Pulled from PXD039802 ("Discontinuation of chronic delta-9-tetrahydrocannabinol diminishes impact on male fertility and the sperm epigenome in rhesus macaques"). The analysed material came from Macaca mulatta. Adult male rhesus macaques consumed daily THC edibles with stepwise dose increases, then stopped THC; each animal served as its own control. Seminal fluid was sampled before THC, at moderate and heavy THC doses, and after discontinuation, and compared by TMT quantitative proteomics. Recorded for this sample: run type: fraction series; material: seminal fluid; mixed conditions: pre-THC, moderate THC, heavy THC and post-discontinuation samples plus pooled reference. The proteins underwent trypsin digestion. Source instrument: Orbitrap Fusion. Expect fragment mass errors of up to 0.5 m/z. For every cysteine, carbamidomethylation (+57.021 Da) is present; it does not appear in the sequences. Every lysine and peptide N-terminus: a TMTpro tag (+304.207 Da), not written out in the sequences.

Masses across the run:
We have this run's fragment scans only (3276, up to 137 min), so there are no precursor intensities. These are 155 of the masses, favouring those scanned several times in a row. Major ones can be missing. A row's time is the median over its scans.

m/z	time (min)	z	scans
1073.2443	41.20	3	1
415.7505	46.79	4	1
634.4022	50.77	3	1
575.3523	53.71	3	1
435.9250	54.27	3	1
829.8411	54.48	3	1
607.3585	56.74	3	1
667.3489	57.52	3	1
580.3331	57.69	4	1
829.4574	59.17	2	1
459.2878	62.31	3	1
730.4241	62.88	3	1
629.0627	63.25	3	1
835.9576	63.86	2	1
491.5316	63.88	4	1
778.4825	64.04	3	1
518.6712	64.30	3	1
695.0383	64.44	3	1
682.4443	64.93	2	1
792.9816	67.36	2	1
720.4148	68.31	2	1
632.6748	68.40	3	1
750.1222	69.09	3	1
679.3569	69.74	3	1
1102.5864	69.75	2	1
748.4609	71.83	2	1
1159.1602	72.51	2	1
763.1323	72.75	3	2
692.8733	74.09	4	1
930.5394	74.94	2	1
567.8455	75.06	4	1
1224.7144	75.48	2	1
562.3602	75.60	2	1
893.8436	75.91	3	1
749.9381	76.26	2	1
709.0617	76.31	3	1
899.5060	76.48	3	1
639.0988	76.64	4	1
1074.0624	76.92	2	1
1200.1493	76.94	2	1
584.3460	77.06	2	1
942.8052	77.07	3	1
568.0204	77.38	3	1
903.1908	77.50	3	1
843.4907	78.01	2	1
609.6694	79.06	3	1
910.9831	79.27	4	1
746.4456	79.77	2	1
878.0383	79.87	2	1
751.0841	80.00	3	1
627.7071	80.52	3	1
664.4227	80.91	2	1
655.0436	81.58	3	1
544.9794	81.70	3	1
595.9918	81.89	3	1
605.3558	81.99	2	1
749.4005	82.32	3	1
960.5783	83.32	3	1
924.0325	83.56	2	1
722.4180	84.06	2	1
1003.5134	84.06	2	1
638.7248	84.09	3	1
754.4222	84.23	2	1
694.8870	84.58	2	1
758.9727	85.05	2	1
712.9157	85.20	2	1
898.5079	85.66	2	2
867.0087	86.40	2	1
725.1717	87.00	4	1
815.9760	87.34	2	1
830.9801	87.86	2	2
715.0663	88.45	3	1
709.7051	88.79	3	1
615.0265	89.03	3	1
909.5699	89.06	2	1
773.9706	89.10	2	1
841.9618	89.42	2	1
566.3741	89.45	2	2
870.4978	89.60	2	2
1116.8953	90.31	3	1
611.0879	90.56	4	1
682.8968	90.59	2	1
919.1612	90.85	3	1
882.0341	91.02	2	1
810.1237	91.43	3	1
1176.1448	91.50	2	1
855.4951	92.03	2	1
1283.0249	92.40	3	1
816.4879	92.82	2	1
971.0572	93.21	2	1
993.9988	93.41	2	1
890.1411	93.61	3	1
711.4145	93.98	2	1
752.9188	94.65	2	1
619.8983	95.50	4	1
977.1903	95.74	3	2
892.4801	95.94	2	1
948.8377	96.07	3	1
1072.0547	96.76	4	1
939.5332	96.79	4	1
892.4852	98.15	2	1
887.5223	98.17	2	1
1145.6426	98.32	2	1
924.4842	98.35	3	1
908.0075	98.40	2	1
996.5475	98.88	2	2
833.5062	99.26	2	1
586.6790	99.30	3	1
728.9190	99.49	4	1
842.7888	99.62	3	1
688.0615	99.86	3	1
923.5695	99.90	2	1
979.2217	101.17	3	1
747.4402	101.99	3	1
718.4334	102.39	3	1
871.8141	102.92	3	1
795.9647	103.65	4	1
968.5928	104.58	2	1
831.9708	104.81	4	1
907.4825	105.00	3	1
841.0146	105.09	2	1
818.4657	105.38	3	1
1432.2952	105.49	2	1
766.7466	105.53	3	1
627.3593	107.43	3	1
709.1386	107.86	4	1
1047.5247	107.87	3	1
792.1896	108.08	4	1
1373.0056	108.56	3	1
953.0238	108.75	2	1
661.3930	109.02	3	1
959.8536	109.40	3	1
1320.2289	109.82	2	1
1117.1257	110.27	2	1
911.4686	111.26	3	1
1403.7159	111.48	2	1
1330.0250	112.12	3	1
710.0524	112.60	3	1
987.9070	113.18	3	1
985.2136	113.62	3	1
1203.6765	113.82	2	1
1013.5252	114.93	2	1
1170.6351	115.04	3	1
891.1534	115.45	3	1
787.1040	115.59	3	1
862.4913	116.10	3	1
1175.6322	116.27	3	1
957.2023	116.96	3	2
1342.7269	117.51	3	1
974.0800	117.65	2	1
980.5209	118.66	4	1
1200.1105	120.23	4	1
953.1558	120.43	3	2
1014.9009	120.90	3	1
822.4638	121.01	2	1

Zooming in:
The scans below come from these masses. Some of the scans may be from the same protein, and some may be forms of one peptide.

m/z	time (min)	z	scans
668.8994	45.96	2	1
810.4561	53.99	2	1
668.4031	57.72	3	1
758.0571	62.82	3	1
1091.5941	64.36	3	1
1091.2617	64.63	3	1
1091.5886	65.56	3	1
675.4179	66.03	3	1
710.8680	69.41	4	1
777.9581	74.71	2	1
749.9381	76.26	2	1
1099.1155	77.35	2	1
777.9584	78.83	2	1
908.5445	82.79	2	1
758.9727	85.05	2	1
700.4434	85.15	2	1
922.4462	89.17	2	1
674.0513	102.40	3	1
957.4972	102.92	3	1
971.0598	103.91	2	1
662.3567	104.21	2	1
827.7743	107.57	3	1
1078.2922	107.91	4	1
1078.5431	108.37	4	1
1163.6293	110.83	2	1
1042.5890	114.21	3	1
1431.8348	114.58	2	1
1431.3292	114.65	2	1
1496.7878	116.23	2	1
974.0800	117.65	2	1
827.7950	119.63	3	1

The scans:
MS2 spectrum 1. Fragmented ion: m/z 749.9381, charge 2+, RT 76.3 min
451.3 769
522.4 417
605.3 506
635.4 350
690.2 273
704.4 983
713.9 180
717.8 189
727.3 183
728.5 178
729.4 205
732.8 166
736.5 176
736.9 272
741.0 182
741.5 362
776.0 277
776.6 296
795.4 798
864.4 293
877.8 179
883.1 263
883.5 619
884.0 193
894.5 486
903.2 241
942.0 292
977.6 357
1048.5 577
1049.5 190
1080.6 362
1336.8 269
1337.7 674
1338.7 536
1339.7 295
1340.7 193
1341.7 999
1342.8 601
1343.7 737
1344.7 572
What it could be:
- NWVCLAK, probability 0.99
Source protein: Lysozyme C (LYZ, P30201) (or a close relative)
Marked peaks:
y1 451.3
y2 522.4
b2 605.3
y3 635.4
b3 704.4
precursor-H2O 2+ 741.0
y4 795.4
b4 864.4
y5 894.5
b5 977.6
b6 1048.5
b6 iso1 1049.5
y6 1080.6

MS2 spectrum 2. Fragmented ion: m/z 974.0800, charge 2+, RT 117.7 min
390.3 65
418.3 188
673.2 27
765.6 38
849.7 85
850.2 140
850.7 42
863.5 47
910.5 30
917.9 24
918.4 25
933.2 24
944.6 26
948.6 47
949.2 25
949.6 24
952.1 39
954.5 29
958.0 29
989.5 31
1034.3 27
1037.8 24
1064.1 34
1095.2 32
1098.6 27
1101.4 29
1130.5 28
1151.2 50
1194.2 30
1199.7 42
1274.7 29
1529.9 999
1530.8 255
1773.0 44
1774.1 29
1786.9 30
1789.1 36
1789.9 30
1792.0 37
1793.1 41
What it could be:
- IPGTGQLIFTIVIDR, probability 0.90
Source protein: Polymeric immunoglobulin receptor (PIGR, F6WY82)
Marked peaks:
a1 390.3
b1 418.3
y14 2+ 765.6
y7 863.5
b7-NH3 954.5
y10-H2O 1199.7
y11 1274.7
y14 1529.9
y14 iso1 1530.8
b14 1773.0
b14 iso1 1774.1

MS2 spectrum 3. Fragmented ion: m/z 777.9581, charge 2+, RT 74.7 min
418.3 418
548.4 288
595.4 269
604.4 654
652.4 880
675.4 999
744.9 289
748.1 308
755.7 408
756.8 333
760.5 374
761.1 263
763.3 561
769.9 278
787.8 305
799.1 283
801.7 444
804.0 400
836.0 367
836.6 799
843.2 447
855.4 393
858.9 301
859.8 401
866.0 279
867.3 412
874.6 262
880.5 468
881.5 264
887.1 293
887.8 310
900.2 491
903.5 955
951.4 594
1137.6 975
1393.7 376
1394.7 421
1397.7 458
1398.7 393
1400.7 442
What it could be:
- LWAVEGSGK, probability 0.98
Source protein: WAP four-disulfide core domain protein 5 (SLPI, A0A5F7ZQ54)
Marked peaks:
b1 418.3
y3 595.4
b2 604.4
y4 652.4
b3 675.4
precursor-NH3 2+ 769.9
y6 880.5
y6 iso1 881.5
b5 903.5
y7 951.4
y8 1137.6

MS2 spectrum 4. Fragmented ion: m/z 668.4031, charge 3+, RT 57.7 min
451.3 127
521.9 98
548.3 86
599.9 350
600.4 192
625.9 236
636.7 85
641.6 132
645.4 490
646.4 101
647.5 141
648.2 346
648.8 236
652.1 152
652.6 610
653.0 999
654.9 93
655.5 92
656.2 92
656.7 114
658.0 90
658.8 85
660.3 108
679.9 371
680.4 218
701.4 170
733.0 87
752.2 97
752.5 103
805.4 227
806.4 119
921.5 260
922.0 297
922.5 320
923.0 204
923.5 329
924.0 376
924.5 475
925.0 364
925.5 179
What it could be:
- SFKAGVCPPK, probability 0.99
Source protein: WAP four-disulfide core domain protein 5 (SLPI, A0A5F7ZQ54)
Marked peaks:
y1 451.3
b4 2+ 521.9
y2 548.3
b6 2+ 599.9
y3 645.4
y3 iso1 646.4
b7 2+ 679.9
y8 2+ 733.0
y4 805.4

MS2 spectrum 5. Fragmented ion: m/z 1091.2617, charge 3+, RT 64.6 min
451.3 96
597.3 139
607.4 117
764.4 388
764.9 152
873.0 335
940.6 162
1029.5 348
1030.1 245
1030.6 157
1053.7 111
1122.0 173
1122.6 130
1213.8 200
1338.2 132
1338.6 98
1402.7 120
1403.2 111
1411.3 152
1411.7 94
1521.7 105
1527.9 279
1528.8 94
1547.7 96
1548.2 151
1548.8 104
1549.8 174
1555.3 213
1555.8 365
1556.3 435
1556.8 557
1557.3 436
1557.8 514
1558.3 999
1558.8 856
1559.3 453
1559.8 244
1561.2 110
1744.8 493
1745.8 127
What it could be:
- YEKPQCQSDWQCLGKK, probability 0.99
Source protein: WAP four-disulfide core domain protein 5 (SLPI, A0A5F7ZQ54)
Marked peaks:
y1 451.3
b2 597.3
y5 2+ 607.4
y7 2+ 764.4
b9 2+ 873.0
y3 940.6
b3 1029.5
b11 2+ 1030.1
y4 1053.7
y13 2+ 1122.0
y5 1213.8
y14 2+ 1338.2
y15 2+ 1403.2
b15 2+ 1411.3
y7 1527.9
y7 iso1 1528.8
b9 1744.8
b9 iso1 1745.8

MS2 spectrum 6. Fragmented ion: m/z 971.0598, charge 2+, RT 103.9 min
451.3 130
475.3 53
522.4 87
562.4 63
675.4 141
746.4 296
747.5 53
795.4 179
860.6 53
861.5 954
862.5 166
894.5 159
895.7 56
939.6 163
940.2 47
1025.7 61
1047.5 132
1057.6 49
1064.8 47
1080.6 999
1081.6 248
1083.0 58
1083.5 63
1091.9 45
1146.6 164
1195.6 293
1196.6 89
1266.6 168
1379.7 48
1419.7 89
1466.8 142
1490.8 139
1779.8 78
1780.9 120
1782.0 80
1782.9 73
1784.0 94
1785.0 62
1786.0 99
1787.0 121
Against scan 1, the neutral mass is about 442.24 Da heavier. Recurring here: scan 1's y1, y2, y4, y5 and y6. Shifted by that mass: that scan's b2 to 1047.5 (b7 here), b3 to 1146.6 (b8 here), b5 to 1419.7 (b10 here), b6 to 1490.8 (b11 here).
What it could be:
- GISLAN[Deamidated]WVCLAK, probability 0.98
Source protein: Lysozyme C (LYZ, P30201)
Marked peaks:
y1 451.3
b2 475.3
y2 522.4
b3 562.4
b4 675.4
b5 746.4
b5 iso1 747.5
y4 795.4
b6 861.5
b6 iso1 862.5
y5 894.5
y5 iso1 895.7
b7 1047.5
y6 1080.6
y6 iso1 1081.6
b8 1146.6
y7 1195.6
y7 iso1 1196.6
y8 1266.6
y9 1379.7
b10 1419.7
y10 1466.8
b11 1490.8

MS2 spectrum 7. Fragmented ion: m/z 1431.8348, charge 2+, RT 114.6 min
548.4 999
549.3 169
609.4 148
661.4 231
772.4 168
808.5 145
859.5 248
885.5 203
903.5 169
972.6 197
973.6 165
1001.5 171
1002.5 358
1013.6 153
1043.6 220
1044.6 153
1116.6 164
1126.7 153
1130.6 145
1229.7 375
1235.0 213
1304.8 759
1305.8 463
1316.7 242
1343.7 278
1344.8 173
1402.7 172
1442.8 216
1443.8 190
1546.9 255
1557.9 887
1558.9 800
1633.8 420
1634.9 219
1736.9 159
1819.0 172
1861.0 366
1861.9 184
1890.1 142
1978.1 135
What it could be:
- LLEAQIASGGVVDPVNSVFLPK at M+1, probability 0.90
Source protein: Desmoplakin (DSP, I0FGG7)
Marked peaks:
y2 548.4
y2 iso1 549.3
y3 661.4
y4 808.5
b5 859.5
b6 972.6
y17 2+ 1002.5
b7 1043.6
b7 iso1 1044.6
b8 1130.6
y9 1304.8
y9 iso1 1305.8
b11 1343.7
b11 iso1 1344.8
y10-NH3 1402.7
b12 1442.8
b12 iso1 1443.8
b13 1557.9
b13 iso1 1558.9
b15-NH3 1736.9
y15 1819.0
y16 1890.1

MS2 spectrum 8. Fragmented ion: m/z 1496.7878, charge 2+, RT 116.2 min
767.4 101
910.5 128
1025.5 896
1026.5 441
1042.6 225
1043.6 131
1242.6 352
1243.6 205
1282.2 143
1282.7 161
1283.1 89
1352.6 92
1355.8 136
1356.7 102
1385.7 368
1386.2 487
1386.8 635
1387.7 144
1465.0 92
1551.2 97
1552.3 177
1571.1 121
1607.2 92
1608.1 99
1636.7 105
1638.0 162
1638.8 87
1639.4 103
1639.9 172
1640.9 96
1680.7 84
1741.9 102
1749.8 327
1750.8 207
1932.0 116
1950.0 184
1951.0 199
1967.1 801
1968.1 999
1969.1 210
What it could be:
- AVTGYNDPETGNIISLFQAMNK at M+1, probability 0.85
Source protein: Desmoplakin (DSP, I0FGG7)
Marked peaks:
y4 767.4
b6 910.5
b7 1025.5
b7 iso1 1026.5
y6 1042.6
y6 iso1 1043.6
y8 1242.6
y8 iso1 1243.6
b10 1352.6
y9 1355.8
y9 iso1 1356.7
b13 1636.7
y12 1639.9
y12 iso1 1640.9
b14 1749.8
b14 iso1 1750.8
b16-H2O 1932.0
b16 1950.0
b16 iso1 1951.0
y15 1967.1
y15 iso1 1968.1

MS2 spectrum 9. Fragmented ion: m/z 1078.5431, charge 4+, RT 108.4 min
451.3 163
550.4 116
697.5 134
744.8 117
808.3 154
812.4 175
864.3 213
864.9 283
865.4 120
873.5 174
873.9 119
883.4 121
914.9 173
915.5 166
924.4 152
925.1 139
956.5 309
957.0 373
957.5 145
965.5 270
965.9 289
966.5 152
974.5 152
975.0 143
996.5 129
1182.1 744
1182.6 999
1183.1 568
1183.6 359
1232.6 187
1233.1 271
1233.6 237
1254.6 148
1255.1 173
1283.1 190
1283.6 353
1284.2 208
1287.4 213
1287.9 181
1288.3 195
What it could be:
- NLQHYYSYDGSLTTPPCTENVHWFVLADFVK at M+1, probability 0.85
Source protein: Carbonic anhydrase (CA6, F7GGG0)
Marked peaks:
y1 451.3
y2 550.4
y3 697.5
b9 2+ 744.8
y4 812.4
b12 2+ 873.5
y5 883.4
y6 996.5
y17 2+ 1182.6
y18 2+ 1233.1
y19 2+ 1283.6
b30 3+ 1287.4

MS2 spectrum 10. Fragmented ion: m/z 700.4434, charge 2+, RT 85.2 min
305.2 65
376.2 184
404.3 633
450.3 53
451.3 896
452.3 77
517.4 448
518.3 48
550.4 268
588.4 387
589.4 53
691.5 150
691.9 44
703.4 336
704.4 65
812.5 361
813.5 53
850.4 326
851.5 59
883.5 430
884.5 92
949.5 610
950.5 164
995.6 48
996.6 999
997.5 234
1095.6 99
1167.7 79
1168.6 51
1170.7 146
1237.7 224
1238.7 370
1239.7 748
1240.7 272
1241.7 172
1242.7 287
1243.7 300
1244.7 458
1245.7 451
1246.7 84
What it could be:
- VLADFVK, probability 0.99
Source protein: Carbonic anhydrase (CA6, F7GGG0)
Marked peaks:
a1 376.2
b1 404.3
y1 451.3
y1 iso1 452.3
b2 517.4
b2 iso1 518.3
y2 550.4
b3 588.4
b3 iso1 589.4
precursor-H2O 2+ 691.5
b4 703.4
b4 iso1 704.4
y4 812.5
y4 iso1 813.5
b5 850.4
b5 iso1 851.5
y5 883.5
y5 iso1 884.5
b6 949.5
b6 iso1 950.5
y6 996.6
y6 iso1 997.5

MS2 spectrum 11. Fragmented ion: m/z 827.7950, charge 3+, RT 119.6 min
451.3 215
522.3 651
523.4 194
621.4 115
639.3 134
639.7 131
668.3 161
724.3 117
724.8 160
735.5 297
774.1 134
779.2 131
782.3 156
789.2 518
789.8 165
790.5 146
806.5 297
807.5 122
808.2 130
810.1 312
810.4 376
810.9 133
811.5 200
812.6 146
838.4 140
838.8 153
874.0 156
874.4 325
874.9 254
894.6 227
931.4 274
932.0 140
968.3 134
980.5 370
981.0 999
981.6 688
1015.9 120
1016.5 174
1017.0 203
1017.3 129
What it could be:
- GSVTFHCALGLEVANVAK, probability 0.99
Source protein: Polymeric immunoglobulin receptor (PIGR, F6WY82)
Marked peaks:
y1 451.3
y2 522.3
y2 iso1 523.4
y3 621.4
b9 2+ 639.3
b10 2+ 668.3
b11 2+ 724.3
y4 735.5
b12 2+ 789.2
y5 806.5
y5 iso1 807.5
b13 2+ 838.8
b14 2+ 874.4
b15 2+ 931.4
b16 2+ 981.0
b17 2+ 1015.9
y16 2+ 1017.0

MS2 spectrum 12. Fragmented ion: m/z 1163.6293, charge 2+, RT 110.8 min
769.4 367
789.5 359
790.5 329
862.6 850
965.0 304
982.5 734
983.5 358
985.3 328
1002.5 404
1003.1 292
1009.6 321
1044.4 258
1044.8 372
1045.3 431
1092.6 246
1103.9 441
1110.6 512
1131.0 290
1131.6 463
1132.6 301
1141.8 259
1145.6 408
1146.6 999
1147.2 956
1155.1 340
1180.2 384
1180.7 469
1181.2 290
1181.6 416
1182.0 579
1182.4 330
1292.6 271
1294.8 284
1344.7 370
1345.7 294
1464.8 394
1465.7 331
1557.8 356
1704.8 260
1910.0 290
What it could be:
- LSIEDFTAYGGVFGNK, probability 0.99
Source protein: ATPase H+ transporting accessory protein 1 (ATP6AP1, I2CYP6)
Marked peaks:
y4 769.4
b5 862.6
y7 982.5
y7 iso1 983.5
b6 1009.6
b7-H2O 1092.6
b7 1110.6
y8 1145.6
b9 1344.7
b9 iso1 1345.7
y11 1464.8
y11 iso1 1465.7
b12 1557.8
b13 1704.8

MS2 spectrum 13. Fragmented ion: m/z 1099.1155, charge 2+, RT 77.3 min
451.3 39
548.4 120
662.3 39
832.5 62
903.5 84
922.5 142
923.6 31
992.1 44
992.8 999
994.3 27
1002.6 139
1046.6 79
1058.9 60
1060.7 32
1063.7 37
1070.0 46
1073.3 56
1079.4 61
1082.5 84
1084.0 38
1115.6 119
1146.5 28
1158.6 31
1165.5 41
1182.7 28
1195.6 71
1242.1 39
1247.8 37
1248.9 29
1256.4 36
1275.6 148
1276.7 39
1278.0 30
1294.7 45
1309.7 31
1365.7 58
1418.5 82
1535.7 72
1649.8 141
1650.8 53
What it could be:
- GVAGGSVAVLCPYNPK, probability 0.99
Source protein: Polymeric immunoglobulin receptor (PIGR, F6WY82)
Marked peaks:
y1 451.3
y2 548.4
y3 662.3
b7 832.5
b8 903.5
y5 922.5
y5 iso1 923.6
b9 1002.6
y6 1082.5
b10 1115.6
y7 1195.6
b11 1275.6
y8 1294.7
y9 1365.7
b13 1535.7
b14 1649.8
b14 iso1 1650.8

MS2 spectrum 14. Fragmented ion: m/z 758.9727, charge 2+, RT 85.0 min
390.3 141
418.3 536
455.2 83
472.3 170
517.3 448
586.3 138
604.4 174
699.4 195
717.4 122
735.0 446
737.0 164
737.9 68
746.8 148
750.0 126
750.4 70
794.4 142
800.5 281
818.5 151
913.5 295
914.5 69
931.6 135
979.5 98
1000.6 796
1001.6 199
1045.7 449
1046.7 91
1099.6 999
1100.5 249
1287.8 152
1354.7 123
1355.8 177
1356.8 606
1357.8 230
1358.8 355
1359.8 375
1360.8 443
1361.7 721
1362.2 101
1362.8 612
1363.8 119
What it could be:
- LVSLTLNPVTR, probability 0.99
Source protein: Polymeric immunoglobulin receptor (PIGR, F6WY82)
Marked peaks:
a1 390.3
b1 418.3
y4-NH3 455.2
y4 472.3
b2 517.3
y5 586.3
b3 604.4
y6 or b4-H2O 699.4
b4 717.4
precursor-H2O 2+ 750.0
y7 800.5
b5 818.5
y8 913.5
y8 iso1 914.5
b6 931.6
y9 1000.6
y9 iso1 1001.6
b7 1045.7
b7 iso1 1046.7
y10 1099.6
y10 iso1 1100.5

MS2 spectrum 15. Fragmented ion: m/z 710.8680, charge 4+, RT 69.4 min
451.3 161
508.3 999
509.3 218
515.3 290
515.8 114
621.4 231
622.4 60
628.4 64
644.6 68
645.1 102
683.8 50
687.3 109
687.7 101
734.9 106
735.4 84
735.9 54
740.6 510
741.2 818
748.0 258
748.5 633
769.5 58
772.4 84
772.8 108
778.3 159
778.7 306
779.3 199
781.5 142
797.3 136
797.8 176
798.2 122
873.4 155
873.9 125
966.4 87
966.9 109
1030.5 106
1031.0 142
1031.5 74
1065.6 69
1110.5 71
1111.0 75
Compared with scan 5, the neutral mass is about 431.32 Da lighter. Shared peaks include scan 5's b9 2+, b11 2+ and y1.
What it could be:
- YEKPQ[Deamidated]CQSDWQCLGK, probability 0.80
- YEKPQCQ[Deamidated]SDWQCLGK, probability 0.10
Localization is not certain.
Source protein: WAP four-disulfide core domain protein 5 (SLPI, A0A5F7ZQ54)
Marked peaks, assuming the first:
y1 451.3
y2 508.3
y2 iso1 509.3
b3 2+ 515.3
y3 621.4
y3 iso1 622.4
b5 2+ 628.4
b7 2+ 772.8
y4 781.5
b9 2+ 873.4
b10 2+ 966.9
b11 2+ 1030.5
b12 2+ 1111.0

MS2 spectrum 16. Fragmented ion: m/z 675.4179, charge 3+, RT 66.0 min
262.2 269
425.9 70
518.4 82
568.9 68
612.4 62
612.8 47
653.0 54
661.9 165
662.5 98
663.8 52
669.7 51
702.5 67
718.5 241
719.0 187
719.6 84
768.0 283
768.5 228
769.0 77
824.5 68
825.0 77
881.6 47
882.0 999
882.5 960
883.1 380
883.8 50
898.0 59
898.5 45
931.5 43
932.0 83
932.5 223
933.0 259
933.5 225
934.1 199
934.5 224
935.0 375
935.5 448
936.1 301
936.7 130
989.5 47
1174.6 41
What it could be:
- KIGQTSVLVIDSR, probability 0.99
Source protein: Polymeric immunoglobulin receptor (PIGR, F6WY82)
Marked peaks:
y2 262.2
b2 2+ 425.9
b4 2+ 518.4
b5 2+ 568.9
b6 2+ 612.4
b7-H2O 2+ 653.0
b7 2+ 661.9
precursor-H2O 3+ 669.7
y6 702.5
b8 2+ 718.5
b9 2+ 768.0
b10 2+ 825.0
b11 2+ 882.0
y9 989.5
y11 1174.6

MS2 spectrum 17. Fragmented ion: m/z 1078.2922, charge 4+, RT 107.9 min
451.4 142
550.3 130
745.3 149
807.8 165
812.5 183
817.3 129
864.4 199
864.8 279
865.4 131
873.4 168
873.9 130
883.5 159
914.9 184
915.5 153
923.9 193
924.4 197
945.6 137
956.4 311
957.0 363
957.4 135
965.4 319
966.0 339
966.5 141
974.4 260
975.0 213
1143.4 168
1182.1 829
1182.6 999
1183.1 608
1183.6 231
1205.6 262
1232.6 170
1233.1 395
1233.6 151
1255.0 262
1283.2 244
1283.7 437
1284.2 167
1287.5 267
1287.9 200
Compared with scan 10, the neutral mass is about 2910.27 Da heavier. Shared peaks include that scan's y1, y2, y4 and y5.
What it could be:
- NLQHYYSYDGSLTTPPCTENVHWFVLADFVK, probability 0.90
Source protein: Carbonic anhydrase (CA6, F7GGG0)
Marked peaks:
y1 451.4
y2 550.3
y4 812.5
b12 2+ 873.4
y5 883.5
b13 2+ 923.9
y17 2+ 1182.6
y18 2+ 1233.1
y19 2+ 1283.2
b30 3+ 1287.5

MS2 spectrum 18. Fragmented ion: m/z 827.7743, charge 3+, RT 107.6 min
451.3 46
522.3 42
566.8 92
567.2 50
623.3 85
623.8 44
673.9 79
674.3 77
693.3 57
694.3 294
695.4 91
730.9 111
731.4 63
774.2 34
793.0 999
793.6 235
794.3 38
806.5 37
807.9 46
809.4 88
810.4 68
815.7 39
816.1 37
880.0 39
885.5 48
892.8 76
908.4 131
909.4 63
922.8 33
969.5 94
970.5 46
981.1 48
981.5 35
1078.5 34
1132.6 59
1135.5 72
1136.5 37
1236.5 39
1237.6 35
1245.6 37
What it could be:
- FLEFQYLTGGLVDPEVHGR, probability 0.90
Source protein: Desmoplakin (DSP, I0FGG7)
Marked peaks:
b6 2+ 566.8
b7 2+ 623.3
b9-H2O 2+ 693.3
y6 694.3
y6 iso1 695.4
b10 2+ 730.9
y7 809.4
y8 908.4
y8 iso1 909.4
b5 969.5
b5 iso1 970.5
y10 1078.5
b6 1132.6
y11 1135.5
y11 iso1 1136.5
y12 1236.5
y12 iso1 1237.6
b7 1245.6

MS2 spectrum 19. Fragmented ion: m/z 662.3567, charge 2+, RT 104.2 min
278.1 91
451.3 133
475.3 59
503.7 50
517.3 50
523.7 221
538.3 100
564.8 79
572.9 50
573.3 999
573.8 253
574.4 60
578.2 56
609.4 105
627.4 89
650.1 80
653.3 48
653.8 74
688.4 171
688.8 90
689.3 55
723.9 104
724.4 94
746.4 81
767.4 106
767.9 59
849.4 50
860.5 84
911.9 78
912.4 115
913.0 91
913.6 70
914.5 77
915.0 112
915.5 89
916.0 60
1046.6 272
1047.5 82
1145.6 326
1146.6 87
Against scan 6, this peptide measures about 617.41 Da lighter. Shared peaks include that scan's b2 and b5. Shifted by that mass: scan 6's y7 to 578.2 (y4 here), y10 to 849.4 (y7 here).
What it could be:
- GISLANWVC, probability 0.99
Source protein: Lysozyme C (LYZ, P30201)
Marked peaks:
y2 278.1
b2 475.3
y4 578.2
precursor-H2O 2+ 653.3
b5 746.4
y7 849.4
b6 860.5
b7 1046.6
b7 iso1 1047.5
b8 1145.6
b8 iso1 1146.6

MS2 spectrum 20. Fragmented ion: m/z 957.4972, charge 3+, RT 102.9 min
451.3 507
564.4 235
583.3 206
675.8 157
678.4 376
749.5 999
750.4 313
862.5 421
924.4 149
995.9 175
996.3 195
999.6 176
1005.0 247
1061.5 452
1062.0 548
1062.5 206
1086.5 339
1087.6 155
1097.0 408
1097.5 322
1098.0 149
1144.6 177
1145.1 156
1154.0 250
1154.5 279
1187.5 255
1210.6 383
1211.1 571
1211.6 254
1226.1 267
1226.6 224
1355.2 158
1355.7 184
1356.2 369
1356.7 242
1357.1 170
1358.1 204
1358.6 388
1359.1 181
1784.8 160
What it could be:
- DYPENTYYSSFISHLANIK, probability 0.99
Source protein: Carbonic anhydrase (CA6, F7GGG0)
Marked peaks:
y1 451.3
y2 564.4
b2 583.3
b8 2+ 675.8
y3 678.4
y4 749.5
y4 iso1 750.4
y5 862.5
y13 2+ 924.4
b14-H2O 2+ 995.9
y6 999.6
b14 2+ 1005.0
b15 2+ 1061.5
y7 1086.5
y7 iso1 1087.6
b16 2+ 1097.0
y17 2+ 1144.6
b17 2+ 1154.5
b7 1187.5
b18 2+ 1210.6
y18 2+ 1226.1
b12 1784.8

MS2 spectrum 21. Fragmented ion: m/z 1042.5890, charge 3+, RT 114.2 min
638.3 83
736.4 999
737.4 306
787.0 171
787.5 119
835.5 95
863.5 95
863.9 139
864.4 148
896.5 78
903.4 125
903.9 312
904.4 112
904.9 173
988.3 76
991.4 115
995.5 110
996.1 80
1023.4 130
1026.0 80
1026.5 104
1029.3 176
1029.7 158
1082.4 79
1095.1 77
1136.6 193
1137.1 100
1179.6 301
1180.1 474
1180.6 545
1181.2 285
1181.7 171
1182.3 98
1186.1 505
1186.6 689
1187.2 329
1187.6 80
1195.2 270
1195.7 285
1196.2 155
What it could be:
- RADLLSEADPYVILQLSTVPGMK at M+1, probability 0.80
Source protein: Phospholipase A2 (EGK_17398, G7MWY4), if the peptide is right
Marked peaks:
b9 2+ 638.3
y4 736.4
y4 iso1 737.4
y5 835.5
b15 2+ 995.5
y7 1023.4
b17 2+ 1095.1
y8 1136.6
b19-H2O 2+ 1186.1
b19 2+ 1195.2

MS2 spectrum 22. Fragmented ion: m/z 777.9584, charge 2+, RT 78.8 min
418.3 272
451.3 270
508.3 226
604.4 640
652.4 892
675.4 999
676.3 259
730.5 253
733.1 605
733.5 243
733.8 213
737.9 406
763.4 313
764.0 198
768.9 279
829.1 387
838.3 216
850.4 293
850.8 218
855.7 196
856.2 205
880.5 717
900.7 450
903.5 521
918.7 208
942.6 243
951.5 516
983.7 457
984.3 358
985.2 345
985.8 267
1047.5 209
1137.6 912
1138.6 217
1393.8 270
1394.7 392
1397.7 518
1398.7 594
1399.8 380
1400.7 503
Same precursor as scan 3, but 4 min later. Shared peaks include scan 3's b1, b2, b3, b5, y4, y6, y7 and y8.
What it could be:
- LWAVEGSGK, probability 0.99
Source protein: WAP four-disulfide core domain protein 5 (SLPI, A0A5F7ZQ54)
Marked peaks:
b1 418.3
y1 451.3
y2 508.3
b2 604.4
y4 652.4
b3 675.4
b3 iso1 676.3
precursor-H2O 2+ 768.9
y6 880.5
b5 903.5
b6-H2O 942.6
y7 951.5
b7 1047.5
y8 1137.6
y8 iso1 1138.6

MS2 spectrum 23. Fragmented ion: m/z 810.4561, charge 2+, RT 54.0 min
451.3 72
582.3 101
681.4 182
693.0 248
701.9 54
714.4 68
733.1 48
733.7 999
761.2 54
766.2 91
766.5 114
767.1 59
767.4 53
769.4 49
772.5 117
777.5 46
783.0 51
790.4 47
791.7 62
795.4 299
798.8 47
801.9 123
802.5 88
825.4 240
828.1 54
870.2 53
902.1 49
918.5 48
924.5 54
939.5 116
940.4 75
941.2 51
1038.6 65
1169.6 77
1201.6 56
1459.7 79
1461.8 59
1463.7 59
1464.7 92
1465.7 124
What it could be:
- NYVNPNYK, probability 0.99
Source protein: Polymeric immunoglobulin receptor (PIGR, F6WY82)
Marked peaks:
y1 451.3
b2 582.3
b3 681.4
b4-H2O 777.5
b4 795.4
y4 825.4
y5 939.5
y5 iso1 940.4
y6 1038.6
b7 1169.6
y7 1201.6

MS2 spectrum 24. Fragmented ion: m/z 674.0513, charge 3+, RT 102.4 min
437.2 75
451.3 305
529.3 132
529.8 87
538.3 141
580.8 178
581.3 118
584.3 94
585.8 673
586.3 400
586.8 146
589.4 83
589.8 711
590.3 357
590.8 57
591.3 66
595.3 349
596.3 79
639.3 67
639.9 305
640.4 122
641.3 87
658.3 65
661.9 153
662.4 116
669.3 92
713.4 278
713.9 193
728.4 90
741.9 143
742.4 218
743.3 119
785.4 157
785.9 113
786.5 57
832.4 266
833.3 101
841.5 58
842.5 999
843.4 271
What it could be:
- YGAFVPPELFGSK, probability 0.99
Source protein: Phospholipase A2 (EGK_17398, G7MWY4)
Marked peaks:
y1 451.3
y2 538.3
y8 2+ 589.8
y3 595.3
b3 596.3
y9 2+ 639.3
b10 2+ 713.9
b11 2+ 741.9
y4 742.4
b12 2+ 785.4
b5 842.5
b5 iso1 843.4

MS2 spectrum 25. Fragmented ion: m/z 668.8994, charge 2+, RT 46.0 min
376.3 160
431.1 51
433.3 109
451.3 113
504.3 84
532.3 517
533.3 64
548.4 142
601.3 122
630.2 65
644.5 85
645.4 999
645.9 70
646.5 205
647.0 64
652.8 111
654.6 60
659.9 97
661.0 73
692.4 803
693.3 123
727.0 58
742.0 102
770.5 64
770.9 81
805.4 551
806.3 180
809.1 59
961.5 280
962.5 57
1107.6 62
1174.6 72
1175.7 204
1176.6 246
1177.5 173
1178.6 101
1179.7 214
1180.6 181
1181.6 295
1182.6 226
Against scan 4, this peptide measures about 666.40 Da lighter. The peaks in common include scan 4's y1, y2, y3 and y4.
What it could be:
- AGVCPPK, probability 0.99
Source protein: WAP four-disulfide core domain protein 5 (SLPI, A0A5F7ZQ54)
Marked peaks:
b1 376.3
b2 433.3
y1 451.3
a3 504.3
b3 532.3
b3 iso1 533.3
y2 548.4
y3 645.4
precursor-H2O 2+ 659.9
b4 692.4
b4 iso1 693.3
y4 805.4
y4 iso1 806.3
y6 961.5
y6 iso1 962.5

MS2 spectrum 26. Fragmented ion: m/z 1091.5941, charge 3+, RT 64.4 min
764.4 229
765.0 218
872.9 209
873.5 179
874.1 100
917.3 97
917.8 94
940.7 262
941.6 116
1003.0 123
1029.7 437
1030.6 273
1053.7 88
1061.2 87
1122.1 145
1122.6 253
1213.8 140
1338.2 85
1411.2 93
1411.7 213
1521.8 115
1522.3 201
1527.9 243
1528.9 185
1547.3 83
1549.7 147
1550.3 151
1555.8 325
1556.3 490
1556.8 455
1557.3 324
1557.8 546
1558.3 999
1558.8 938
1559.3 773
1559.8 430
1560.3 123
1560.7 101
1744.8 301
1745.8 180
What it could be:
- YEKPQCQSDWQCLGKK at M+1, probability 0.90
Source protein: WAP four-disulfide core domain protein 5 (SLPI, A0A5F7ZQ54)
Marked peaks:
y7 2+ 764.4
b9 2+ 872.9
y3 940.7
y3 iso1 941.6
b3 1029.7
b3 iso1 1030.6
y4 1053.7
y13 2+ 1122.6
y5 1213.8
y14 2+ 1338.2
b15 2+ 1411.7
y7 1527.9
y7 iso1 1528.9
b9 1744.8
b9 iso1 1745.8

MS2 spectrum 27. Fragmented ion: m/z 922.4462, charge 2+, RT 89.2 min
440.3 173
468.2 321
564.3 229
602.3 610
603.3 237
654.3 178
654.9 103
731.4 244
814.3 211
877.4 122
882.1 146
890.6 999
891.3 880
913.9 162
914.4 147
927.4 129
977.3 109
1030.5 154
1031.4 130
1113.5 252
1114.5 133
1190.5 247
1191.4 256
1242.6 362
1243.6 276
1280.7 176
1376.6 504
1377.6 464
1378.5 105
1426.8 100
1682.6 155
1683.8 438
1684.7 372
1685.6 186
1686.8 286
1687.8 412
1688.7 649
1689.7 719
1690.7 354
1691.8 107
What it could be:
- YWCLWEGAQNGR, probability 0.99
Source protein: Polymeric immunoglobulin receptor (PIGR, F6WY82)
Marked peaks:
a1 440.3
b1 468.2
y6 602.3
y6 iso1 603.3
b2 654.3
y7 731.4
b3 814.3
precursor-NH3 2+ 914.4
b4 927.4
y9 1030.5
b5 1113.5
b5 iso1 1114.5
y10 1190.5
b6 1242.6
b6 iso1 1243.6
y11 1376.6
y11 iso1 1377.6

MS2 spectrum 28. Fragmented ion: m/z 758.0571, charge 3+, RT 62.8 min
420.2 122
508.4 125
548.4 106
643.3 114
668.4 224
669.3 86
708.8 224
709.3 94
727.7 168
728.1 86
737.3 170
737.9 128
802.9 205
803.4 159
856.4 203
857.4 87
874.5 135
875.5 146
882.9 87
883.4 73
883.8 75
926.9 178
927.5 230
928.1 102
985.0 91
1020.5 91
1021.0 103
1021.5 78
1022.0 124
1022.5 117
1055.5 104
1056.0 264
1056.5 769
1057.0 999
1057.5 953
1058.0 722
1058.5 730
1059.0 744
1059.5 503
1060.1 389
What it could be:
- DLKCCMGMCGK, probability 0.90
Source protein: WAP four-disulfide core domain protein 5 (SLPI, A0A5F7ZQ54)
Marked peaks:
b1 420.2
y2 508.4
b5 2+ 643.3
y3 668.4
y3 iso1 669.3
b6 2+ 708.8
b7 2+ 737.3
b8 2+ 802.9
y5 856.4
y5 iso1 857.4
b9 2+ 882.9
y10 2+ 927.5

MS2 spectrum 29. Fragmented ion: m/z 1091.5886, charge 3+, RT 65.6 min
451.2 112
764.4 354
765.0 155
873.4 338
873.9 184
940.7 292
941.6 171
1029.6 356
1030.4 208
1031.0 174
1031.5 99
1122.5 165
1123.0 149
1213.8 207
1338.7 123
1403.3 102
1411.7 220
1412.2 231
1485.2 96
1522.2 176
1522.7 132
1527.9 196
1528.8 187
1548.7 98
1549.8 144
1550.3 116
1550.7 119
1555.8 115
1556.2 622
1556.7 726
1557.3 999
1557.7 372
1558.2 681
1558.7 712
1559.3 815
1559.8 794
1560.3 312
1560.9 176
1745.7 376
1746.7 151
What it could be:
- YEKPQ[Deamidated]CQSDWQCLGKK, probability 0.40
- YEKPQCQ[Deamidated]SDWQCLGKK, probability 0.40
Localization is not certain.
Source protein: WAP four-disulfide core domain protein 5 (SLPI, A0A5F7ZQ54), if the peptide is right
Marked peaks, assuming the first:
y1 451.2
y7 2+ 764.4
b9 2+ 873.4
y3 940.7
y3 iso1 941.6
b3 1029.6
b11 2+ 1031.0
y13 2+ 1122.5
y5 1213.8
y14 2+ 1338.7
b15 2+ 1412.2
y7 1527.9
y7 iso1 1528.8
b9 1745.7
b9 iso1 1746.7

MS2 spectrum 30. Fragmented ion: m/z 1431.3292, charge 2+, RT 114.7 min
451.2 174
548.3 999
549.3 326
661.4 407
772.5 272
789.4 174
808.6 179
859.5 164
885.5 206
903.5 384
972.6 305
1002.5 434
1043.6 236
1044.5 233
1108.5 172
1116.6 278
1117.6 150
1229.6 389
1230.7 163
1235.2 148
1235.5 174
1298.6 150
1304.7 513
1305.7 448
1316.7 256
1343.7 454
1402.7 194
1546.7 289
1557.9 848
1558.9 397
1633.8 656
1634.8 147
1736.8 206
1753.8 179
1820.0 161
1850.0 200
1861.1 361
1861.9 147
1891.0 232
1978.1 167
What it could be:
- LLEAQIASGGVVDPVNSVFLPK, probability 0.90
Source protein: Desmoplakin (DSP, I0FGG7)
Marked peaks:
y1 451.2
y2 548.3
y2 iso1 549.3
y3 661.4
y4 808.6
b5 859.5
b6 972.6
y17 2+ 1002.5
b7 1043.6
y7 1108.5
y9 1304.7
y9 iso1 1305.7
b11 1343.7
y10-NH3 1402.7
b13 1557.9
b13 iso1 1558.9
b15 1753.8
b16-H2O 1850.0

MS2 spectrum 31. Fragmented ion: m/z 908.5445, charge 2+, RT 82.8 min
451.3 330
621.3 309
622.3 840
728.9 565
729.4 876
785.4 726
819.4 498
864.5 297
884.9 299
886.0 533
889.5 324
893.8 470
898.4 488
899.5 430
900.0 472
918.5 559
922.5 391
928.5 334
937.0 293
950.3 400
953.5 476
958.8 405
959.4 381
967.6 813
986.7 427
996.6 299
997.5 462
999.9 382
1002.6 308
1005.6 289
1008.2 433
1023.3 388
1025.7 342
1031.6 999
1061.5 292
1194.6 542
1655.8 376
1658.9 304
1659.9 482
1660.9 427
What it could be:
- SLNSLVLYGNK, probability 0.99
Source protein: Slit homolog 2 protein (SLIT2, F7H9D1)
Marked peaks:
y1 451.3
y3 622.3
y4 785.4
b5 819.4
y5 898.4
b6 918.5
y6 997.5
b7 1031.6
b8 1194.6

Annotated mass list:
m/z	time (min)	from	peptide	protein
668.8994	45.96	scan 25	AGVCPPK	SLPI
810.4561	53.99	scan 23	NYVNPNYK	PIGR
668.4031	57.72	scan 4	SFKAGVCPPK	SLPI
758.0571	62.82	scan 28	DLKCCMGMCGK	SLPI
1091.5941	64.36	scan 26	YEKPQCQSDWQCLGKK at M+1	SLPI
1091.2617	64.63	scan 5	YEKPQCQSDWQCLGKK	SLPI
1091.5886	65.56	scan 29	YEKPQ[Deamidated]CQSDWQCLGKK (only a guess)	SLPI, if the peptide is right
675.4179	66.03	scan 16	KIGQTSVLVIDSR	PIGR
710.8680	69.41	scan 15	YEKPQ[Deamidated]CQSDWQCLGK (site uncertain)	SLPI
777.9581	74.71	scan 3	LWAVEGSGK	SLPI
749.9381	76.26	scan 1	NWVCLAK	LYZ (or a close relative)
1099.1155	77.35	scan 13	GVAGGSVAVLCPYNPK	PIGR
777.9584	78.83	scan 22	LWAVEGSGK	SLPI
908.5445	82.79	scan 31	SLNSLVLYGNK	SLIT2
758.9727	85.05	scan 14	LVSLTLNPVTR	PIGR
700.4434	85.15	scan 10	VLADFVK	CA6
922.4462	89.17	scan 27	YWCLWEGAQNGR	PIGR
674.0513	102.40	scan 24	YGAFVPPELFGSK	Phospholipase A2 (G7MWY4)
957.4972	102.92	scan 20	DYPENTYYSSFISHLANIK	CA6
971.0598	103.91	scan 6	GISLAN[Deamidated]WVCLAK	LYZ
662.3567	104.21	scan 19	GISLANWVC	LYZ
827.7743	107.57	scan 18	FLEFQYLTGGLVDPEVHGR	DSP
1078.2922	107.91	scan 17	NLQHYYSYDGSLTTPPCTENVHWFVLADFVK	CA6
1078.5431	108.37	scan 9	NLQHYYSYDGSLTTPPCTENVHWFVLADFVK at M+1	CA6
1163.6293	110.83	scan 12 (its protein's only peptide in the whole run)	LSIEDFTAYGGVFGNK	ATP6AP1 (rests on one peptide)
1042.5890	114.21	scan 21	RADLLSEADPYVILQLSTVPGMK at M+1 (uncertain)	Phospholipase A2 (G7MWY4), if the peptide is right
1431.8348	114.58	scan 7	LLEAQIASGGVVDPVNSVFLPK at M+1	DSP
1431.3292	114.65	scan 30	LLEAQIASGGVVDPVNSVFLPK	DSP
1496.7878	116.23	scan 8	AVTGYNDPETGNIISLFQAMNK at M+1	DSP
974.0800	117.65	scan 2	IPGTGQLIFTIVIDR	PIGR
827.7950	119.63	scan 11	GSVTFHCALGLEVANVAK	PIGR

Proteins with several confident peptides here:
- Scans 1, 6 and 19: 3 peptides of Lysozyme C (LYZ, P30201). These scans cover residues 40-51 of its 148 residues. 1 of the peptides could also come from a close relative.
- Scans 2, 11, 13, 14, 16, 23 and 27: 7 peptides of Polymeric immunoglobulin receptor (PIGR, F6WY82). These scans cover residues 168-188, 195-209, 251-268, 361-376, 383-394 and 526-536 of its 764 residues.
- Scans 3, 4, 5, 15, 22, 25, 26 and 28: 6 peptides of WAP four-disulfide core domain protein 5 (SLPI, A0A5F7ZQ54). These scans cover residues 20-38, 46-61 and 114-124 of its 132 residues. Scan 29 may belong here too.
- Scans 7, 8, 18 and 30: 3 peptides of Desmoplakin (DSP, I0FGG7). These scans cover residues 2124-2145, 2335-2356 and 2726-2744 of its 2871 residues.
- Scans 9, 10, 17 and 20: 3 peptides of Carbonic anhydrase (CA6, F7GGG0). These scans cover residues 174-192 and 212-242 of its 336 residues.